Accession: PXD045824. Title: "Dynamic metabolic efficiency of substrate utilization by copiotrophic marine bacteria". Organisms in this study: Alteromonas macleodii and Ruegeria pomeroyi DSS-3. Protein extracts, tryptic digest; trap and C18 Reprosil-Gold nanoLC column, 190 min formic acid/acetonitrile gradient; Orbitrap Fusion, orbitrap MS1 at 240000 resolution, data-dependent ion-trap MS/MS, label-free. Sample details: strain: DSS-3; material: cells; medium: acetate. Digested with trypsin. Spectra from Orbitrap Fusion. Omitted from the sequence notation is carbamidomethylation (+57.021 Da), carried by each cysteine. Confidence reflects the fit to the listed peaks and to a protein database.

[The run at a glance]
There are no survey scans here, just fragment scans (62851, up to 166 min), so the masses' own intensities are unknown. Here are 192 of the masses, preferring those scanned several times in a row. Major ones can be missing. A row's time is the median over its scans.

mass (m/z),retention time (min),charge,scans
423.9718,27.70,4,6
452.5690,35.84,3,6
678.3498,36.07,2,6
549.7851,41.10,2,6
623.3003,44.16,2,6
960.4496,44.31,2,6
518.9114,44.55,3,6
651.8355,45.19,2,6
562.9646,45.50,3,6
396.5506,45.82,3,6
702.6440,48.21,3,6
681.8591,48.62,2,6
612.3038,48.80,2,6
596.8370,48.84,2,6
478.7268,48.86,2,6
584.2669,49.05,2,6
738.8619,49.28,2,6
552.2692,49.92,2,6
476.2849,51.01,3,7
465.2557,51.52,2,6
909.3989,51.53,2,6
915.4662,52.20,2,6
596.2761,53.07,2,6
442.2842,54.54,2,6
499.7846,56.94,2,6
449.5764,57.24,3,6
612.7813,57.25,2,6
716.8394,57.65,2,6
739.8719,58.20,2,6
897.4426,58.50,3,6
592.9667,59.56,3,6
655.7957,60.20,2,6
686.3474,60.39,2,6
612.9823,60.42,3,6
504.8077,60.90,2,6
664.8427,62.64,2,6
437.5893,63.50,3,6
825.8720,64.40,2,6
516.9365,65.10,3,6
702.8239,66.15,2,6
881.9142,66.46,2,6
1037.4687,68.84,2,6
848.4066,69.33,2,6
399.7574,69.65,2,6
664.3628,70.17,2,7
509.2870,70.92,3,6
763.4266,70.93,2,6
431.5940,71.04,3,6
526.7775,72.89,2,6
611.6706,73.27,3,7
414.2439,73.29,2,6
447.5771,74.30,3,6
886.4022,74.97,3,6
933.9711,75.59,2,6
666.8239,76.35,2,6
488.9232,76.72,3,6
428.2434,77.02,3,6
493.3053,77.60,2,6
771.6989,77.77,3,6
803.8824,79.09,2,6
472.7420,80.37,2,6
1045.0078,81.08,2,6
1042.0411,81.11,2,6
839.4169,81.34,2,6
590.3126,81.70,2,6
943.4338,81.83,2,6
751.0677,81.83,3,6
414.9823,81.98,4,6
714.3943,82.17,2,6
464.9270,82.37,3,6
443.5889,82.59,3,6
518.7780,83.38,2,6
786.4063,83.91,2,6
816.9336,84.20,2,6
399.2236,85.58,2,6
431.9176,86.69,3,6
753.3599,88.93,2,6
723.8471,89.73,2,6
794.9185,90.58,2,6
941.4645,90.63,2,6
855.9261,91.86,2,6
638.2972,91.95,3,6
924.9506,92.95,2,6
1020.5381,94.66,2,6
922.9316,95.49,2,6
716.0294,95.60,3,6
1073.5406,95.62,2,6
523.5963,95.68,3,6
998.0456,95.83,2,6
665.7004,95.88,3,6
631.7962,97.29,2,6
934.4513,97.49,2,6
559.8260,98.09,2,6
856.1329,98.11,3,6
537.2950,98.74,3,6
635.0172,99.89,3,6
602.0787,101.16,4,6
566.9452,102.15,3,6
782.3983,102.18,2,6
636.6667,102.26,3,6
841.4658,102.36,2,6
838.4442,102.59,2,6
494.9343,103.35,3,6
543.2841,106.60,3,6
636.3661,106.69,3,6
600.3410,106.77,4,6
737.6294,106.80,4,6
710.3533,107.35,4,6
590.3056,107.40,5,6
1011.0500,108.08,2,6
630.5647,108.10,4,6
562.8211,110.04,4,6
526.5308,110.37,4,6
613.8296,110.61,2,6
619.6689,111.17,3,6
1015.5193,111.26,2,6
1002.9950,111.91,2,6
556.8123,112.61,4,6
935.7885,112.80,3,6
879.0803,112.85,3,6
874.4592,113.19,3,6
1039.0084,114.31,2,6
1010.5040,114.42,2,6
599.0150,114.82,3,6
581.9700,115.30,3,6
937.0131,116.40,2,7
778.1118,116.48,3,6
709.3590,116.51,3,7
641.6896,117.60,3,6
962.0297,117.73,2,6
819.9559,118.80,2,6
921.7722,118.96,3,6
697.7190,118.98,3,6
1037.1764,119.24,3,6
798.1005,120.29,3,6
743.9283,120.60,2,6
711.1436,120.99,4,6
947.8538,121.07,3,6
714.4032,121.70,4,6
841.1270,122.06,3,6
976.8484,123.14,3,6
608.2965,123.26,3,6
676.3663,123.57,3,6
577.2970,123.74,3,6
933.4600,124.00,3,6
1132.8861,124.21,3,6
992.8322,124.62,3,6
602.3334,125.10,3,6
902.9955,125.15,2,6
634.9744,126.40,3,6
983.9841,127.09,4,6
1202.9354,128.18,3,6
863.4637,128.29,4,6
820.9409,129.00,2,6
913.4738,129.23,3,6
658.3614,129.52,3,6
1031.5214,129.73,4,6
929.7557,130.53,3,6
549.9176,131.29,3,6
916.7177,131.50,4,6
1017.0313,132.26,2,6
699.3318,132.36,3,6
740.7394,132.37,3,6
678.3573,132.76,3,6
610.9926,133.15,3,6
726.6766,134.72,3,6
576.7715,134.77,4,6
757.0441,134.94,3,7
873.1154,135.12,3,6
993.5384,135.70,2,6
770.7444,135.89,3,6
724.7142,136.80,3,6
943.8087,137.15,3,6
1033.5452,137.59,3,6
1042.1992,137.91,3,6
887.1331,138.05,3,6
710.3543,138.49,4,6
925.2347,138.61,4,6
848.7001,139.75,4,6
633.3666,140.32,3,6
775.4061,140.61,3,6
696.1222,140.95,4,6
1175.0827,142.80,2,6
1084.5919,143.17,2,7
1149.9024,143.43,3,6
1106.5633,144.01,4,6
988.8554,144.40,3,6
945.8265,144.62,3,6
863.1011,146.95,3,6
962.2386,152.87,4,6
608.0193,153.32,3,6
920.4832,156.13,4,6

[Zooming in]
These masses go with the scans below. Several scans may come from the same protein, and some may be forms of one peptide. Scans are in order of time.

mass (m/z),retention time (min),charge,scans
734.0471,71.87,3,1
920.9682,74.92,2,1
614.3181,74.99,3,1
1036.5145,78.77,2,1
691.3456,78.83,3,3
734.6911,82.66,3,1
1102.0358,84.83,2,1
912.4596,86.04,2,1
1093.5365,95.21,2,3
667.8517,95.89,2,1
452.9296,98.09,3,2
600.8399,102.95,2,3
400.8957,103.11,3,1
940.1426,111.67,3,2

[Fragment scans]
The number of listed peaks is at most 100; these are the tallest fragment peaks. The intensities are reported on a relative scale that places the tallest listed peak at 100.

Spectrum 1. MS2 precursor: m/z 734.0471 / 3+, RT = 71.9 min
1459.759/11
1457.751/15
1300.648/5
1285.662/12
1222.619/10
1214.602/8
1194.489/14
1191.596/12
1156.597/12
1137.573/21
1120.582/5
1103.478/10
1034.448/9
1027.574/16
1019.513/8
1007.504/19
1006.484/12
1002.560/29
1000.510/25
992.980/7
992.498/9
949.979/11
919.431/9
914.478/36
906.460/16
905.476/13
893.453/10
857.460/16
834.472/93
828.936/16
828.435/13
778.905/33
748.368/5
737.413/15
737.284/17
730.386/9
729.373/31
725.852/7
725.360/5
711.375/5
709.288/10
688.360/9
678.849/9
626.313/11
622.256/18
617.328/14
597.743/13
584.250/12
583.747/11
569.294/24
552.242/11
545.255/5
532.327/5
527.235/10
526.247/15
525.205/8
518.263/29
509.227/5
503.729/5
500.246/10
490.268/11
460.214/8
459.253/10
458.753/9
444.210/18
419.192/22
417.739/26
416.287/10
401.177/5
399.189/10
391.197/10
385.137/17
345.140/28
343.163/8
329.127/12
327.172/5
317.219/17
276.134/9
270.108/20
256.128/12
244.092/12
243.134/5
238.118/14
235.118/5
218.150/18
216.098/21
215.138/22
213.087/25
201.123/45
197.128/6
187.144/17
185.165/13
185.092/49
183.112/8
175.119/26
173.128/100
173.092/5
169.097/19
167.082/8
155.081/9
Peak labels: 857.460 y(8), 914.478 y(9), 1027.574 y(10), 1156.597 y(11), 1285.662 y(12), 678.849 y(13)++, 1457.751 y(14), 729.373 y(14)++, 778.905 y(15)++, 828.435 y(16)++, 949.979 y(18)++, 1000.510 y(19)++, 201.123 b(2), 545.255 b(5), 183.112 b(2)-H2O, 399.189 b(4)-NH3, 527.235 b(5)-H2O, 626.313 b(6)-H2O, 173.128 a(2), 216.098 int(GAS), 343.163 int(NEV), 345.140 int(TNE), 444.210 int(VTNE), 828.936 y(16)++ M+1
Peptide candidates:
- TVTNEVVTAEELGGASTHTRK, 99%
Looks chimeric with: DPGDSQHPSLCPAPGTYVVAK, 3+, precursor 732.68. Ions: 213.087 b(2), 218.150 y(2), 270.108 b(3), 317.219 y(3), 385.137 b(4), 416.287 y(4), 737.284 b(7), 834.472 y(8), 1002.560 y(10), 1034.448 b(10), 1194.489 b(11), 1459.759 y(14)

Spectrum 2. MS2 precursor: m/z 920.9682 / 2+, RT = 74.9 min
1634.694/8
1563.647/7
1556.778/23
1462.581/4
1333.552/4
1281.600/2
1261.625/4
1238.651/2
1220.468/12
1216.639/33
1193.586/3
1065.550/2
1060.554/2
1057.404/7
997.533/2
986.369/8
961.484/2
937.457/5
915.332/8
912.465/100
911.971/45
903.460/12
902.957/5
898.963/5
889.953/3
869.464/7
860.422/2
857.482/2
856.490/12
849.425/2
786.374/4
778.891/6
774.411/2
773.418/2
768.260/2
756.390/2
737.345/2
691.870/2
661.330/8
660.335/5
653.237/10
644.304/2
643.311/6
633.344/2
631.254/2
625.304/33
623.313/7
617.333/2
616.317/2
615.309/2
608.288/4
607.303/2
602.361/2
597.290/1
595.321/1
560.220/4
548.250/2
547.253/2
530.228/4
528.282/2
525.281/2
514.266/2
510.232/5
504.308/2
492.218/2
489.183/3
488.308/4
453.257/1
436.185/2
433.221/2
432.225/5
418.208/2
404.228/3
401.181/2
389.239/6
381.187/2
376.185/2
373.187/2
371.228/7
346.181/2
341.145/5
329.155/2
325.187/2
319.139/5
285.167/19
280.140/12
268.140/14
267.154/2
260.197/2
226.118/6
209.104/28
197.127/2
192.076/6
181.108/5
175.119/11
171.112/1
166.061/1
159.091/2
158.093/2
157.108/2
Peak labels: 175.119 y(1), 346.181 y(3), 617.333 y(6), 860.422 y(8), 961.484 y(9), 1060.554 y(10), 1216.639 y(12), 1556.778 y(16), 778.891 y(16)++, 285.167 b(2), 453.257 b(4), 625.304 b(6), 157.108 y(1)-H2O, 158.093 y(1)-NH3, 329.155 y(3)-NH3, 267.154 b(2)-H2O, 268.140 b(2)-NH3, 607.303 b(6)-H2O, 432.225 b(9)-NH3++, 911.971 parent-H2O++, 912.465 parent-NH3++, 226.118 int(PAG), 341.145 int(PAGD), 159.091 imm(W)
Peptide candidates:
- QRPAGDGVVTGWGTINGR, 90%
Looks chimeric with: AHATEIYAAFDGCCEK, 2+, precursor 921.89. Ions: 209.104 b(2), 280.140 b(3), 381.187 b(4), 436.185 y(3), 510.232 b(5), 623.313 b(6), 653.237 y(5), 768.260 y(6), 786.374 b(7), 915.332 y(7), 986.369 y(8), 1057.404 y(9), 1220.468 y(10), 1333.552 y(11), 1563.647 y(13)

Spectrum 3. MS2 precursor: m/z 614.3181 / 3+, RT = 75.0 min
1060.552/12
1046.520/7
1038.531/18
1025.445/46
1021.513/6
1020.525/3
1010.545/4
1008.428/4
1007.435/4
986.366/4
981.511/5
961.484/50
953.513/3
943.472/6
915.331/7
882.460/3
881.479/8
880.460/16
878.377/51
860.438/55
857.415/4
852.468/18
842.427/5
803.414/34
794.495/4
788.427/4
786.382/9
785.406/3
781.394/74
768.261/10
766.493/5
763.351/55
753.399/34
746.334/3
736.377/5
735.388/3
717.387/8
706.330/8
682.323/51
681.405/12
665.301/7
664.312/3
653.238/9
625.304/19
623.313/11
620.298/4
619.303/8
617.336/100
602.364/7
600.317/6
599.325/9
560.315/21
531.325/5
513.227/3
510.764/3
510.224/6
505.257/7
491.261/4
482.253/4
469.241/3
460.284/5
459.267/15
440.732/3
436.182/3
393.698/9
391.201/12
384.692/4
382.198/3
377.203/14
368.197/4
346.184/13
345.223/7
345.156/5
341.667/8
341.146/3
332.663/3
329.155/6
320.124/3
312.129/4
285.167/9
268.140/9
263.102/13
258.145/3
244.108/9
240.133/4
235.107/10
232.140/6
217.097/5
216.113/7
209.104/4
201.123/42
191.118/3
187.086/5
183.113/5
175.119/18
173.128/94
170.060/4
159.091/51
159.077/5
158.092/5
The same neutral mass as scan 2, at another charge and at about the same time. Shared peaks include that scan's b(2), b(6), y(1), y(3), y(6), y(8), y(9) and y(10).
Peak labels: 175.119 y(1), 232.140 y(2), 346.184 y(3), 459.267 y(4), 560.315 y(5), 617.336 y(6), 803.414 y(7), 860.438 y(8), 961.484 y(9), 1060.552 y(10), 285.167 b(2), 625.304 b(6), 682.323 b(7), 341.667 b(7)++, 781.394 b(8), 391.201 b(8)++, 880.460 b(9), 440.732 b(9)++, 981.511 b(10), 491.261 b(10)++, 1038.531 b(11), 158.092 y(1)-NH3, 329.155 y(3)-NH3, 599.325 y(6)-H2O, 785.406 y(7)-H2O, 786.382 y(7)-NH3, 393.698 y(7)-NH3++, 842.427 y(8)-H2O, 943.472 y(9)-H2O, 268.140 b(2)-NH3, 664.312 b(7)-H2O, 665.301 b(7)-NH3, 332.663 b(7)-H2O++, 382.198 b(8)-H2O++, 482.253 b(10)-H2O++, 1020.525 b(11)-H2O, 1021.513 b(11)-NH3, 510.764 b(11)-H2O++, 753.399 a(8), 852.468 a(9), 953.513 a(10), 159.077 int(TG), 216.113 int(GW-CO), 240.133 int(VTG-H2O), 244.108 int(GW), 258.145 int(VTG), 341.146 int(PAGD), 345.156 int(TGW), 159.091 imm(W)
Peptide candidates:
- QRPAGDGVVTGWGTINGR, 99%
Looks chimeric with: SLFDGSNCGIR, 2+, precursor 613.28. Ions: 201.123 b(2), 345.223 y(3), 505.257 y(4), 706.330 y(6), 763.351 y(7), 878.377 y(8), 1025.445 y(9)

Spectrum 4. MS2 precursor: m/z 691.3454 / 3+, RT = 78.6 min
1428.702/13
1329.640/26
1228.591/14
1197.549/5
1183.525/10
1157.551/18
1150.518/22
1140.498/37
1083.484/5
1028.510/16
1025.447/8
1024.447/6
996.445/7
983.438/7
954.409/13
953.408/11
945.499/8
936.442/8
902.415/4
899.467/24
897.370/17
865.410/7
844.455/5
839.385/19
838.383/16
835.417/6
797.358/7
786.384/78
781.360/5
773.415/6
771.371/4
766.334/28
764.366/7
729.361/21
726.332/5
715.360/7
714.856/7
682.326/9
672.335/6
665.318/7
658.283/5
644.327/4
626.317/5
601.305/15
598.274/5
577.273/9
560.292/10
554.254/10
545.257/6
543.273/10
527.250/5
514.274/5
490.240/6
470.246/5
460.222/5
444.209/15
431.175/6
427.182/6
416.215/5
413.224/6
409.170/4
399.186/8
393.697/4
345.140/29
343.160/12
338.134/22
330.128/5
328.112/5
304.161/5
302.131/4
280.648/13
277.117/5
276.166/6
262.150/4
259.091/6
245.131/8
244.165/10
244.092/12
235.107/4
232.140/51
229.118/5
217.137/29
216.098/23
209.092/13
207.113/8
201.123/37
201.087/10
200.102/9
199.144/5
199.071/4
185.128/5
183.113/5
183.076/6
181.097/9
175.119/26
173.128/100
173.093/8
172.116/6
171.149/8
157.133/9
Compared with scan 1, this peptide measures about 128.11 Da lighter. Shared peaks include that scan's b(2) and b(5). Shifted by that mass: that scan's y(8) to 729.361 (y(7) here), y(9) to 786.384 (y(8) here), y(10) to 899.467 (y(9) here), y(11) to 1028.510 (y(10) here), y(12) to 1157.551 (y(11) here).
Peak labels: 175.119 y(1), 276.166 y(2), 413.224 y(3), 207.113 y(3)++, 514.274 y(4), 601.305 y(5), 672.335 y(6), 729.361 y(7), 786.384 y(8), 393.697 y(8)++, 899.467 y(9), 1028.510 y(10), 1157.551 y(11), 1228.591 y(12), 1329.640 y(13), 665.318 y(13)++, 1428.702 y(14), 714.856 y(14)++, 201.123 b(2), 416.215 b(4), 545.257 b(5), 644.327 b(6), 183.113 b(2)-H2O, 399.186 b(4)-NH3, 527.250 b(5)-H2O, 626.317 b(6)-H2O, 173.128 a(2), 171.149 int(VV-CO), 173.093 int(TA), 183.076 int(AE-H2O), 199.144 int(VV), 201.087 int(AE), 216.098 int(TN), 229.118 int(EV), 244.092 int(NE), 259.091 int(EE), 302.131 int(TAE), 330.128 int(AEE), 343.160 int(NEV), 345.140 int(TNE), 431.175 int(TAEE), 444.209 int(VTNE), 715.360 y(14)++ M+1
Peptide candidates:
- TVTNEVVTAEELGGASTHTR, 99%
Looks chimeric with: EPEADGGFSWER, 2+, precursor 690.29. Ions: 304.161 y(2), 427.182 b(4), 490.240 y(3), 577.273 y(4), 781.360 y(6), 838.383 y(7), 953.408 y(8), 1024.447 y(9)

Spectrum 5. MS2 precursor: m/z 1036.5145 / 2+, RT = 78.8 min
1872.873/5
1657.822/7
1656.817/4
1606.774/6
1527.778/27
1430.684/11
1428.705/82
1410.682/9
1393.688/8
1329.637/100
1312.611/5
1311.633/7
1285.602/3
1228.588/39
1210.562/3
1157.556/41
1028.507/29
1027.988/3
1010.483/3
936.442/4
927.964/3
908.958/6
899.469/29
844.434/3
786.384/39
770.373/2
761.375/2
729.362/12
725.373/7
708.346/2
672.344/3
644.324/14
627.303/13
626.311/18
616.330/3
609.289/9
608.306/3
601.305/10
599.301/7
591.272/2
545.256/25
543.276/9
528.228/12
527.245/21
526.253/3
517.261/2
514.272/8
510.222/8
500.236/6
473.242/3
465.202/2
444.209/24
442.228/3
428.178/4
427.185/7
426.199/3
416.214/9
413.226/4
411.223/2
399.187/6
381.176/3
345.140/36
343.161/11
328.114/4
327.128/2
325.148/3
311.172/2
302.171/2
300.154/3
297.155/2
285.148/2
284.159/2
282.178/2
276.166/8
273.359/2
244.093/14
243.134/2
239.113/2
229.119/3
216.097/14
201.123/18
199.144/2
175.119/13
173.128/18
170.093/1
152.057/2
Same neutral mass as scan 4, in a different charge state and at about the same time. Recurring here: scan 4's y(7), y(8), y(9), y(10), y(11), y(12), y(13) and y(14).
Peak labels: 175.119 y(1), 276.166 y(2), 413.226 y(3), 514.272 y(4), 601.305 y(5), 672.344 y(6), 729.362 y(7), 786.384 y(8), 899.469 y(9), 1028.507 y(10), 1157.556 y(11), 1228.588 y(12), 1329.637 y(13), 1428.705 y(14), 1527.778 y(15), 1656.817 y(16), 201.123 b(2), 302.171 b(3), 416.214 b(4), 545.256 b(5), 644.324 b(6), 844.434 b(8), 1311.633 y(13)-H2O, 1312.611 y(13)-NH3, 284.159 b(3)-H2O, 399.187 b(4)-NH3, 527.245 b(5)-H2O, 528.228 b(5)-NH3, 626.311 b(6)-H2O, 627.303 b(6)-NH3, 173.128 a(2), 517.261 a(5), 616.330 a(6), 199.144 int(VV), 216.097 int(TN), 229.119 int(EV), 239.113 int(TH), 243.134 int(EL), 244.093 int(NE), 300.154 int(ELG), 325.148 int(NEV-H2O), 327.128 int(TNE-H2O), 343.161 int(NEV), 345.140 int(TNE), 442.228 int(NEVV), 444.209 int(VTNE), 1657.822 y(16) M+1
Peptide candidates:
- TVTNEVVTAEELGGASTHTR, 99%

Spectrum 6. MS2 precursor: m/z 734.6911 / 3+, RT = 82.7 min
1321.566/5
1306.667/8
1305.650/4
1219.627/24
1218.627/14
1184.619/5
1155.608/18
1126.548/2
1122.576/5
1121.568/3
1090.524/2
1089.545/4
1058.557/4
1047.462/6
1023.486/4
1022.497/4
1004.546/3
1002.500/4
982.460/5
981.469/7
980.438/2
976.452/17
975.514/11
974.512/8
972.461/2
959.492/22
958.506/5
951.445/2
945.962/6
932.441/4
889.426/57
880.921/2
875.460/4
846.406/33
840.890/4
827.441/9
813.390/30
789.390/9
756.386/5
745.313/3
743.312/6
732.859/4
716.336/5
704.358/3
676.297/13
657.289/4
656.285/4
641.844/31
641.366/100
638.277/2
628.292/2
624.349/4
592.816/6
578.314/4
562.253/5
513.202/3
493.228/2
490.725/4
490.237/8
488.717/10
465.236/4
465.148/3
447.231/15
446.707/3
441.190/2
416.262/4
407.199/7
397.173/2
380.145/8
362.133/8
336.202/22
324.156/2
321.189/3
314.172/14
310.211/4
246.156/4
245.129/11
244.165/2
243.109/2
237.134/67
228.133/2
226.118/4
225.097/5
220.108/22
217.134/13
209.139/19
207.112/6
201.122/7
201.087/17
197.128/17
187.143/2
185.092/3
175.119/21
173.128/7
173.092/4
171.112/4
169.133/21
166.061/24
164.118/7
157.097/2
Peak labels: 175.119 y(1), 246.156 y(2), 447.231 y(5), 562.253 y(6), 676.297 y(7), 789.390 y(8), 846.406 y(9), 959.492 y(10), 1058.557 y(11), 1155.608 y(12), 578.314 y(12)++, 245.129 b(2), 1047.462 b(10), 217.134 a(2)
Peptide candidates:
- IMDM(+15.99)AVQNGAPVIGINDSGGAR, 90%
- IM(+15.99)DMAVQNGAPVIGINDSGGAR, 10%
The peaks do not settle the modification site.

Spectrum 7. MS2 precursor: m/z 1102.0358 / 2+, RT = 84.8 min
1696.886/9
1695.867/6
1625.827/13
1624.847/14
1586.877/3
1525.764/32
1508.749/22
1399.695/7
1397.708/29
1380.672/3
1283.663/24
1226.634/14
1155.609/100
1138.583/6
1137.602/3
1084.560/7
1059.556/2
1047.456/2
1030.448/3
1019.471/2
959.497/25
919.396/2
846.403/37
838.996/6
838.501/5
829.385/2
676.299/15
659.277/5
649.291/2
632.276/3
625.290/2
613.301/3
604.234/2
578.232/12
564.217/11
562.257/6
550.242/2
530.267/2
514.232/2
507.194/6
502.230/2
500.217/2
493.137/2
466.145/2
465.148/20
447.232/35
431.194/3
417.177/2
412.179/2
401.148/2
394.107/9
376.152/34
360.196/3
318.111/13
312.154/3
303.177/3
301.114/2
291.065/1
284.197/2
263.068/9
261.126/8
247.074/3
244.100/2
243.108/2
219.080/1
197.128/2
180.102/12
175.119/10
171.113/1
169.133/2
Peak labels: 175.119 y(1), 303.177 y(3), 360.196 y(4), 447.232 y(5), 562.257 y(6), 676.299 y(7), 846.403 y(9), 959.497 y(10), 1155.609 y(12), 1226.634 y(13), 1283.663 y(14), 1397.708 y(15), 1525.764 y(16), 1624.847 y(17), 1695.867 y(18), 261.126 b(2), 376.152 b(3), 507.194 b(4), 578.232 b(5), 919.396 b(8), 1047.456 b(10), 829.385 y(9)-NH3, 1137.602 y(12)-H2O, 1138.583 y(12)-NH3, 1380.672 y(15)-NH3, 197.128 b(2)-CH4SO, 312.154 b(3)-CH4SO, 514.232 b(5)-CH4SO, 613.301 b(6)-CH4SO, 659.277 b(6)-H2O, 1508.749 b(15)-H2O, 171.113 int(AV), 219.080 int(DM-CO), 243.108 int(QN), 247.074 int(DM), 263.068 int(M(+15.99)D), 284.197 int(IGI), 318.111 int(DMA), 394.107 int(M(+15.99)DM), 417.177 int(DMAV), 465.148 int(M(+15.99)DMA)
Peptide candidates:
- IM(+15.99)DMAVQNGAPVIGINDSGGAR selected as M+1, 99%

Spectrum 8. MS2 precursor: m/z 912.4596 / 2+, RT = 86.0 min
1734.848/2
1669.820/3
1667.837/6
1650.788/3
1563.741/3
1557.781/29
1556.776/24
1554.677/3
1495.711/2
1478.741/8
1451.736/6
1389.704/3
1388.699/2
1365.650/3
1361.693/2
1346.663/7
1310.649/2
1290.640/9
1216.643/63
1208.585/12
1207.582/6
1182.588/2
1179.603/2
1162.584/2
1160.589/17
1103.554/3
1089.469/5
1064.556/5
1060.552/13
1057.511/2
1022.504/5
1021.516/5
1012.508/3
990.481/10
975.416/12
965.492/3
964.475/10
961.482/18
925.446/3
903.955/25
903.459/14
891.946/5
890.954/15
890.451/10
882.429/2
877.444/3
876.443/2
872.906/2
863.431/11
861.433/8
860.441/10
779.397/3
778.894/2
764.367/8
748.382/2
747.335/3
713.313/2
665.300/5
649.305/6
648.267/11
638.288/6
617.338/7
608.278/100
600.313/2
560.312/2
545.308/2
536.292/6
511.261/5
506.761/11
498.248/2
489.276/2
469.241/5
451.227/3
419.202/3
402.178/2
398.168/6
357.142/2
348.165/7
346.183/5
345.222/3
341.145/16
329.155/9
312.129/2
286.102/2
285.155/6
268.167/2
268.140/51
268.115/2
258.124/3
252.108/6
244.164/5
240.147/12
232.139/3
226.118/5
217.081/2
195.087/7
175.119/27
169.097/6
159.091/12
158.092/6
Compared with scan 2, this peptide measures about 17.02 Da lighter. The peaks in common include that scan's y(3), y(6), y(8), y(9), y(10), y(12), y(16) and y(16)++. Shifted by that mass: scan 2's b(6) to 608.278.
Peak labels: 175.119 y(1), 232.139 y(2), 346.183 y(3), 560.312 y(5), 617.338 y(6), 860.441 y(8), 961.482 y(9), 1060.552 y(10), 1216.643 y(12), 1388.699 y(14), 1556.776 y(16), 778.894 y(16)++, 268.140 b(2), 608.278 b(6), 665.300 b(7), 764.367 b(8), 863.431 b(9), 964.475 b(10), 1021.516 b(11), 511.261 b(11)++, 1207.582 b(12), 1365.650 b(14), 1478.741 b(15), 158.092 y(1)-NH3, 329.155 y(3)-NH3, 600.313 y(6)-NH3, 348.165 b(3)-NH3, 419.202 b(4)-NH3, 648.267 b(7)-NH3, 747.335 b(8)-NH3, 240.147 a(2), 903.459 parent-H2O++, 903.955 parent-NH3++, 169.097 int(PA), 226.118 int(PAG), 341.145 int(PAGD), 398.168 int(PAGDG), 402.178 int(TGWG), 159.091 imm(W), 779.397 y(16)++ M+1, 1389.704 y(14) M+1, 1557.781 y(16) M+1
Peptide candidates:
- (-17.03)-QRPAGDGVVTGWGTINGR, 99%
Looks chimeric with: INGLDTPWGHADAEAVR, 2+, precursor 911.45. Ions: 285.155 b(3), 345.222 y(3), 925.446 y(9), 1208.585 y(11)

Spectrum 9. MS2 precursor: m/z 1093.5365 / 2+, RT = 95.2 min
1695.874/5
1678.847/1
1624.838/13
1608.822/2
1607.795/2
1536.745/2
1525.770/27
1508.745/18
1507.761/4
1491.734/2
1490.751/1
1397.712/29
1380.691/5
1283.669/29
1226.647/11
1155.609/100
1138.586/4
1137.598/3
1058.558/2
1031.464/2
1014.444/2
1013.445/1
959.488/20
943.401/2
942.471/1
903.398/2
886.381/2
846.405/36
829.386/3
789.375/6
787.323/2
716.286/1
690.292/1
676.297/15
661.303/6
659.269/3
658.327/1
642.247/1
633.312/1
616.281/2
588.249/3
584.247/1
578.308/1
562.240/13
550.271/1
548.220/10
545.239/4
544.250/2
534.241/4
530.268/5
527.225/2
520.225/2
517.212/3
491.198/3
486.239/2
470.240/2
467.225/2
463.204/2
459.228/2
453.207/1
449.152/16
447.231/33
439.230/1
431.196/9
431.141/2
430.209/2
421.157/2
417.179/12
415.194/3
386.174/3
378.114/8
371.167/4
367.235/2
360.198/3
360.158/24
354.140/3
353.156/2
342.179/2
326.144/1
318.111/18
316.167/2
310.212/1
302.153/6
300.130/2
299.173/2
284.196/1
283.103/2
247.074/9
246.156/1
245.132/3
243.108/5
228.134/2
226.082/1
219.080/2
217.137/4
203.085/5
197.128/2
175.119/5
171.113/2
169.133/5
Relative to scan 6, this peptide measures about 15.99 Da lighter. Recurring here: that scan's y(2), y(5), y(7), y(9), y(10), y(11), y(12) and y(12)++. Moved by the same mass: that scan's b(10) to 1031.464.
Peak labels: 175.119 y(1), 246.156 y(2), 360.198 y(4), 447.231 y(5), 676.297 y(7), 846.405 y(9), 959.488 y(10), 1058.558 y(11), 1155.609 y(12), 578.308 y(12)++, 1226.647 y(13), 1283.669 y(14), 1525.770 y(16), 1695.874 y(18), 245.132 b(2), 360.158 b(3), 491.198 b(4), 562.240 b(5), 661.303 b(6), 903.398 b(8), 1031.464 b(10), 544.250 y(6)-H2O, 659.269 y(7)-NH3, 829.386 y(9)-NH3, 942.471 y(10)-NH3, 1137.598 y(12)-H2O, 1138.586 y(12)-NH3, 1507.761 y(16)-H2O, 1508.745 y(16)-NH3, 1678.847 y(18)-NH3, 886.381 b(8)-NH3, 943.401 b(9)-NH3, 1013.445 b(10)-H2O, 1014.444 b(10)-NH3, 1607.795 b(16)-NH3, 217.137 a(2), 463.204 a(4), 534.241 a(5), 633.312 a(6), 169.133 int(PV-CO), 171.113 int(AV), 197.128 int(PV), 203.085 int(MA), 219.080 int(MD-CO), 228.134 int(VQ), 243.108 int(QN), 247.074 int(MD), 284.196 int(IGI), 299.173 int(AVQ), 300.130 int(QNG), 302.153 int(MAV), 310.212 int(PVI), 318.111 int(DMA), 342.179 int(VQN), 367.235 int(PVIG), 371.167 int(QNGA), 378.114 int(MDM), 417.179 int(DMAV), 430.209 int(MAVQ), 449.152 int(MDMA)
Peptide candidates:
- IMDMAVQNGAPVIGINDSGGAR, 99%

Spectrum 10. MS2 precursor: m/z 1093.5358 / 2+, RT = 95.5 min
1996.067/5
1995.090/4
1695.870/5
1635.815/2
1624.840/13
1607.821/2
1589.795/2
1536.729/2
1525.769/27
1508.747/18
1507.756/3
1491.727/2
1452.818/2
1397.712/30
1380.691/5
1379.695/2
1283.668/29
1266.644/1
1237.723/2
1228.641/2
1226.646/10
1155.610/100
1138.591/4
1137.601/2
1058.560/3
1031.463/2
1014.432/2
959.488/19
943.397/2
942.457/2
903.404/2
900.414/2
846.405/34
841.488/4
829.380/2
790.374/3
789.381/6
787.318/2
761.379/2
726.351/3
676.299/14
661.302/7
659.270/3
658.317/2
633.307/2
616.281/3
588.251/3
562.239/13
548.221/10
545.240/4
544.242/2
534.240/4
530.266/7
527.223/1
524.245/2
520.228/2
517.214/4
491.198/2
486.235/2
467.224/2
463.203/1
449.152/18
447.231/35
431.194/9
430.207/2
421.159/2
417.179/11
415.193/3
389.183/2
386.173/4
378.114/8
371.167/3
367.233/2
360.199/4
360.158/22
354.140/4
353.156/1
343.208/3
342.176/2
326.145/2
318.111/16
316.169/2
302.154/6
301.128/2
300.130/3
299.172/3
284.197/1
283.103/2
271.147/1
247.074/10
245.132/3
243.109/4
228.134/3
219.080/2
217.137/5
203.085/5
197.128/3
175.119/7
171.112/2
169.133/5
The same precursor as scan 9 and at about the same time. The peaks in common include scan 9's y(9), y(10), y(11), y(12), y(13), y(14), y(16) and y(18).
Peak labels: 175.119 y(1), 360.199 y(4), 447.231 y(5), 676.299 y(7), 789.381 y(8), 846.405 y(9), 959.488 y(10), 1058.560 y(11), 1155.610 y(12), 1226.646 y(13), 1283.668 y(14), 1525.769 y(16), 1695.870 y(18), 245.132 b(2), 360.158 b(3), 491.198 b(4), 562.239 b(5), 661.302 b(6), 903.404 b(8), 1031.463 b(10), 430.207 y(5)-NH3, 544.242 y(6)-H2O, 659.270 y(7)-NH3, 829.380 y(9)-NH3, 942.457 y(10)-NH3, 1137.601 y(12)-H2O, 1138.591 y(12)-NH3, 1266.644 y(14)-NH3, 1507.756 y(16)-H2O, 1508.747 y(16)-NH3, 943.397 b(9)-NH3, 1014.432 b(10)-NH3, 217.137 a(2), 463.203 a(4), 534.240 a(5), 633.307 a(6), 169.133 int(PV-CO), 171.112 int(AV), 197.128 int(PV), 203.085 int(MA), 219.080 int(MD-CO), 228.134 int(VQ), 243.109 int(QN), 247.074 int(MD), 284.197 int(IGI), 299.172 int(AVQ), 300.130 int(QNG), 302.154 int(MAV), 318.111 int(DMA), 342.176 int(VQN), 367.233 int(PVIG), 371.167 int(QNGA), 378.114 int(MDM), 417.179 int(DMAV), 449.152 int(MDMA)
Peptide candidates:
- IMDMAVQNGAPVIGINDSGGAR, 99%

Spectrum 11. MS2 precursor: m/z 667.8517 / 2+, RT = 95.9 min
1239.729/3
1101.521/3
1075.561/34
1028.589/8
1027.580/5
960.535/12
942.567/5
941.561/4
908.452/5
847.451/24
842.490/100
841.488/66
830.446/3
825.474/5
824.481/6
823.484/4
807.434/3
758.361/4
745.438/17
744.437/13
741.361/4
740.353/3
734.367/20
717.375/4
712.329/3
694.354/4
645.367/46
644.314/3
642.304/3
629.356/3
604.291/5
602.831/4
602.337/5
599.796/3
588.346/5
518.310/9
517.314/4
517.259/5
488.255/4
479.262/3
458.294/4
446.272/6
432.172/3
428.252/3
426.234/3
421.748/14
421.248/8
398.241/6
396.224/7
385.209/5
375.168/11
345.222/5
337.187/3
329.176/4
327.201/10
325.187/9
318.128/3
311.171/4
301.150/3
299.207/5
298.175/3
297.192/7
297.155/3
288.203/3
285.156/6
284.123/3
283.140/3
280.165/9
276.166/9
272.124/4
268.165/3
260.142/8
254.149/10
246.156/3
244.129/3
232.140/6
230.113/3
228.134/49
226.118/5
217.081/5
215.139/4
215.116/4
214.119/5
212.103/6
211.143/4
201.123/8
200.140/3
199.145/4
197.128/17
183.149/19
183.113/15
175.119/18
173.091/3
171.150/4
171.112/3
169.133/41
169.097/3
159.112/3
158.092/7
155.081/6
Peak labels: 175.119 y(1), 276.166 y(2), 734.367 y(6), 847.451 y(7), 960.535 y(8), 1075.561 y(9), 602.337 y(10)++, 260.142 b(2), 375.168 b(3), 488.255 b(4), 158.092 y(1)-NH3
Peptide candidates:
- MKDILSELETR, 99%

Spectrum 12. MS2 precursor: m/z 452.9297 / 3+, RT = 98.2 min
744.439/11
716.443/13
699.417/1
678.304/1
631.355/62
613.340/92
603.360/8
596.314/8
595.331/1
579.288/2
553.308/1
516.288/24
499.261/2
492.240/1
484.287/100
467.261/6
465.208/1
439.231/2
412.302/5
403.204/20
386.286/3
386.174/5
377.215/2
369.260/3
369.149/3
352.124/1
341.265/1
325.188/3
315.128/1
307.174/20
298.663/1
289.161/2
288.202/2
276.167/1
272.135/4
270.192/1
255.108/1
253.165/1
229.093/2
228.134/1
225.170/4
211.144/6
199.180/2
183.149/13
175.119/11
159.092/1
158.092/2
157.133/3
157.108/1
Peak labels: 175.119 y(1), 289.161 y(2), 403.204 y(3), 516.288 y(4), 613.340 y(5), 307.174 y(5)++, 270.192 b(2), 369.260 b(3), 484.287 b(4), 631.355 b(5), 744.439 b(6), 157.108 y(1)-H2O, 158.092 y(1)-NH3, 272.135 y(2)-NH3, 386.174 y(3)-NH3, 499.261 y(4)-NH3, 596.314 y(5)-NH3, 298.663 y(5)-NH3++, 253.165 b(2)-NH3, 467.261 b(4)-NH3, 341.265 a(3), 603.360 a(5), 716.443 a(6), 183.149 int(LP-CO), 211.144 int(LP), 228.134 int(LN), 229.093 int(NN), 325.188 int(PLN), 439.231 int(PLNN)
Peptide candidates:
- RLVDFLPLNNR, 99%

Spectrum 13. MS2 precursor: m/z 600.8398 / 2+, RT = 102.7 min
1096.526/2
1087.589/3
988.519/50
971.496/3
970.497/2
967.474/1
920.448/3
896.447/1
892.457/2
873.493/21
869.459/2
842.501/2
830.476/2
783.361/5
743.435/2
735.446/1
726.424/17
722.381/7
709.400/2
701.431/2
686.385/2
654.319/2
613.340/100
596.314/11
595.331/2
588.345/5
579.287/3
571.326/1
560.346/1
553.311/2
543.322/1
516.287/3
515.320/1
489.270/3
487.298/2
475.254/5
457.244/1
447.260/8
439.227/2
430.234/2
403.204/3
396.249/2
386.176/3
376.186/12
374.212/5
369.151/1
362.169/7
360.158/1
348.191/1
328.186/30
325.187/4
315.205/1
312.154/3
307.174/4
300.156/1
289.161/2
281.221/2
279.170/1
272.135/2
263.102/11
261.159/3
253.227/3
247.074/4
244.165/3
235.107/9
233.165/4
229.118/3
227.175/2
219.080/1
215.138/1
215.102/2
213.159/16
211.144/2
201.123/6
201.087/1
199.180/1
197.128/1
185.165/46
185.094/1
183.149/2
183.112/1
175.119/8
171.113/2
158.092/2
Relative to scan 12, the neutral mass is about 156.10 Da lighter. Shared peaks include scan 12's y(1), y(2), y(3), y(4), y(5) and y(5)++. Shifted by that mass: scan 12's b(3) to 213.159 (b(2) here), b(4) to 328.186 (b(3) here), b(5) to 475.254 (b(4) here).
Peak labels: 175.119 y(1), 289.161 y(2), 403.204 y(3), 516.287 y(4), 613.340 y(5), 307.174 y(5)++, 726.424 y(6), 873.493 y(7), 988.519 y(8), 1087.589 y(9), 213.159 b(2), 328.186 b(3), 475.254 b(4), 158.092 y(1)-NH3, 272.135 y(2)-NH3, 386.176 y(3)-NH3, 596.314 y(5)-NH3, 709.400 y(6)-NH3, 971.496 y(8)-NH3, 457.244 b(4)-H2O, 185.165 a(2), 447.260 a(4), 183.149 int(LP-CO), 211.144 int(LP), 215.102 int(VD), 233.165 int(FL-CO), 235.107 int(DF-CO), 261.159 int(FL), 263.102 int(DF), 325.187 int(PLN), 362.169 int(VDF), 376.186 int(DFL), 439.227 int(PLNN)
Peptide candidates:
- LVDFLPLNNR, 99%

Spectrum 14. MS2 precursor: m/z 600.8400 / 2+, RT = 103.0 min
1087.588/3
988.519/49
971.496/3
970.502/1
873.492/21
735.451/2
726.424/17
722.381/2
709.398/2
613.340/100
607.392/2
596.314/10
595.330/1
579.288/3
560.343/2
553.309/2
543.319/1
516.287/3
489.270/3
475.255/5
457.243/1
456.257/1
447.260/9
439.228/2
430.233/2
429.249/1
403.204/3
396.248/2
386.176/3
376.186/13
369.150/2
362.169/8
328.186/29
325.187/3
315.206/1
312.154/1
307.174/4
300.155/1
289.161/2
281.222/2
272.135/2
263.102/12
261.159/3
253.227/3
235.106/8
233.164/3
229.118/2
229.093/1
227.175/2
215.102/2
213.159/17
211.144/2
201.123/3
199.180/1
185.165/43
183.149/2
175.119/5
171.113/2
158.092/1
Same precursor as scan 13 and at about the same time. The peaks in common include that scan's y(3), y(4), y(5), y(5)++, y(6), y(7), y(8) and y(9).
Peak labels: 175.119 y(1), 289.161 y(2), 403.204 y(3), 516.287 y(4), 613.340 y(5), 307.174 y(5)++, 726.424 y(6), 873.492 y(7), 988.519 y(8), 1087.588 y(9), 213.159 b(2), 328.186 b(3), 475.255 b(4), 158.092 y(1)-NH3, 272.135 y(2)-NH3, 386.176 y(3)-NH3, 596.314 y(5)-NH3, 709.398 y(6)-NH3, 970.502 y(8)-H2O, 971.496 y(8)-NH3, 457.243 b(4)-H2O, 185.165 a(2), 447.260 a(4), 183.149 int(LP-CO), 211.144 int(LP), 215.102 int(VD), 229.093 int(NN), 233.164 int(FL-CO), 235.106 int(DF-CO), 261.159 int(FL), 263.102 int(DF), 325.187 int(PLN), 362.169 int(VDF), 376.186 int(DFL), 439.228 int(PLNN)
Peptide candidates:
- LVDFLPLNNR, 99%

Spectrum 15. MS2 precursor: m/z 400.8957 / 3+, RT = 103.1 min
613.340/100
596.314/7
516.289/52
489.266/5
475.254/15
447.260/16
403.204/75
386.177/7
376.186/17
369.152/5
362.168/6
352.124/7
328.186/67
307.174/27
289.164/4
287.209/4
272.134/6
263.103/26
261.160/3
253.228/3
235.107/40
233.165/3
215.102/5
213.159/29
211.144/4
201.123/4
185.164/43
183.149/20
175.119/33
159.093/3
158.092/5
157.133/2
Same neutral mass as scan 14, in a different charge state and at about the same time. Shared peaks include that scan's b(3), b(4), y(1), y(2), y(3), y(4), y(5) and y(5)++.
Peak labels: 175.119 y(1), 289.164 y(2), 403.204 y(3), 516.289 y(4), 613.340 y(5), 307.174 y(5)++, 213.159 b(2), 328.186 b(3), 475.254 b(4), 158.092 y(1)-NH3, 272.134 y(2)-NH3, 386.177 y(3)-NH3, 596.314 y(5)-NH3, 185.164 a(2), 447.260 a(4), 183.149 int(LP-CO), 211.144 int(LP), 215.102 int(VD), 233.165 int(FL-CO), 235.107 int(DF-CO), 261.160 int(FL), 263.103 int(DF), 362.168 int(VDF), 376.186 int(DFL)
Peptide candidates:
- LVDFLPLNNR, 99%

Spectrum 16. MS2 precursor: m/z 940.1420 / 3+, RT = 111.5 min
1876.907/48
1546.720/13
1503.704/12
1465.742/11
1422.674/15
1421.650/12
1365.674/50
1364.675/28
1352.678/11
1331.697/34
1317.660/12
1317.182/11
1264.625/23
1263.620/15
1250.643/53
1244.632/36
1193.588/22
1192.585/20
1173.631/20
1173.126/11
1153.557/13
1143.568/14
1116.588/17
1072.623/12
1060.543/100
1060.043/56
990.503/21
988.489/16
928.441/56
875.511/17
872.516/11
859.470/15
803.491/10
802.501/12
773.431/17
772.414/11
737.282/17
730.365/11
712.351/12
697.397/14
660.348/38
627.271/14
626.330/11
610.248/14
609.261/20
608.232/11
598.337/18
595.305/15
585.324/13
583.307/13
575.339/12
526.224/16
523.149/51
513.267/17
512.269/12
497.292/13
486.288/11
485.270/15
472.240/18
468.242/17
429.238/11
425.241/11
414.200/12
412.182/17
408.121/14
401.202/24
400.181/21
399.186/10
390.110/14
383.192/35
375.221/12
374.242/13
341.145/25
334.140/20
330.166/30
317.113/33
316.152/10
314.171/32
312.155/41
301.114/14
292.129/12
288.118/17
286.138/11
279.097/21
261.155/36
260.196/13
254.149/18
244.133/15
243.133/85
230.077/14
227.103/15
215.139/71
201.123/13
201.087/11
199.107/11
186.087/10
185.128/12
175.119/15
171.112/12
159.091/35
Peak labels: 261.155 y(2), 374.242 y(3), 875.511 y(7), 1250.643 y(10), 1465.742 y(12), 1876.907 y(16), 988.489 y(17)++, 243.133 b(2), 314.171 b(3), 401.202 b(4), 730.365 b(7), 244.133 y(2)-NH3, 383.192 b(4)-H2O, 712.351 b(7)-H2O, 215.139 a(2), 288.118 int(EAS), 312.155 int(LDT-H2O), 316.152 int(SLD), 330.166 int(LDT), 341.145 int(PEN), 412.182 int(PENA), 526.224 int(PENAN), 627.271 int(PENANT)
Peptide candidates:
- IEASLDTLVPENANTPYDMKELINK, 90%
Looks chimeric with: VADNITAMSDGNLTVDLK, 2+, precursor 938.97. Ions: 171.112 b(2), 260.196 y(2), 286.138 b(3), 375.221 y(3), 400.181 b(4), 513.267 b(5), 575.339 y(5), 1192.585 y(11), 1263.620 y(12), 1364.675 y(13)

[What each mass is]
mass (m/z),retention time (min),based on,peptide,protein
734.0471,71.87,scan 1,TVTNEVVTAEELGGASTHTRK,pccB
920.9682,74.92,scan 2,QRPAGDGVVTGWGTINGR,pccB
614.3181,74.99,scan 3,QRPAGDGVVTGWGTINGR,pccB
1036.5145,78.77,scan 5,TVTNEVVTAEELGGASTHTR,pccB
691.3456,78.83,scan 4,TVTNEVVTAEELGGASTHTR,pccB
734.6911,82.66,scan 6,IMDM(+15.99)AVQNGAPVIGINDSGGAR (site uncertain),pccB
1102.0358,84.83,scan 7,IM(+15.99)DMAVQNGAPVIGINDSGGAR selected as M+1,pccB
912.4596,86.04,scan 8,(-17.03)-QRPAGDGVVTGWGTINGR,pccB
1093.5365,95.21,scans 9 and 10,IMDMAVQNGAPVIGINDSGGAR,pccB
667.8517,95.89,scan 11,MKDILSELETR,pccB
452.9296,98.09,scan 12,RLVDFLPLNNR,pccB
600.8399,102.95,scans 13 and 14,LVDFLPLNNR,pccB
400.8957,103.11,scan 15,LVDFLPLNNR,pccB
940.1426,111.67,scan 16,IEASLDTLVPENANTPYDMKELINK,pccB

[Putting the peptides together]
- Scans 1, 2, 3, 4, 5, 6, 7, 8, 9, 10, 11, 12, 13, 14, 15 and 16: 8 peptides of Propionyl-CoA carboxylase beta chain (pccB, Q5LUG0). These scans cover residues 1-11, 67-84, 111-132, 200-220, 240-250 and 265-289 of its 510 residues.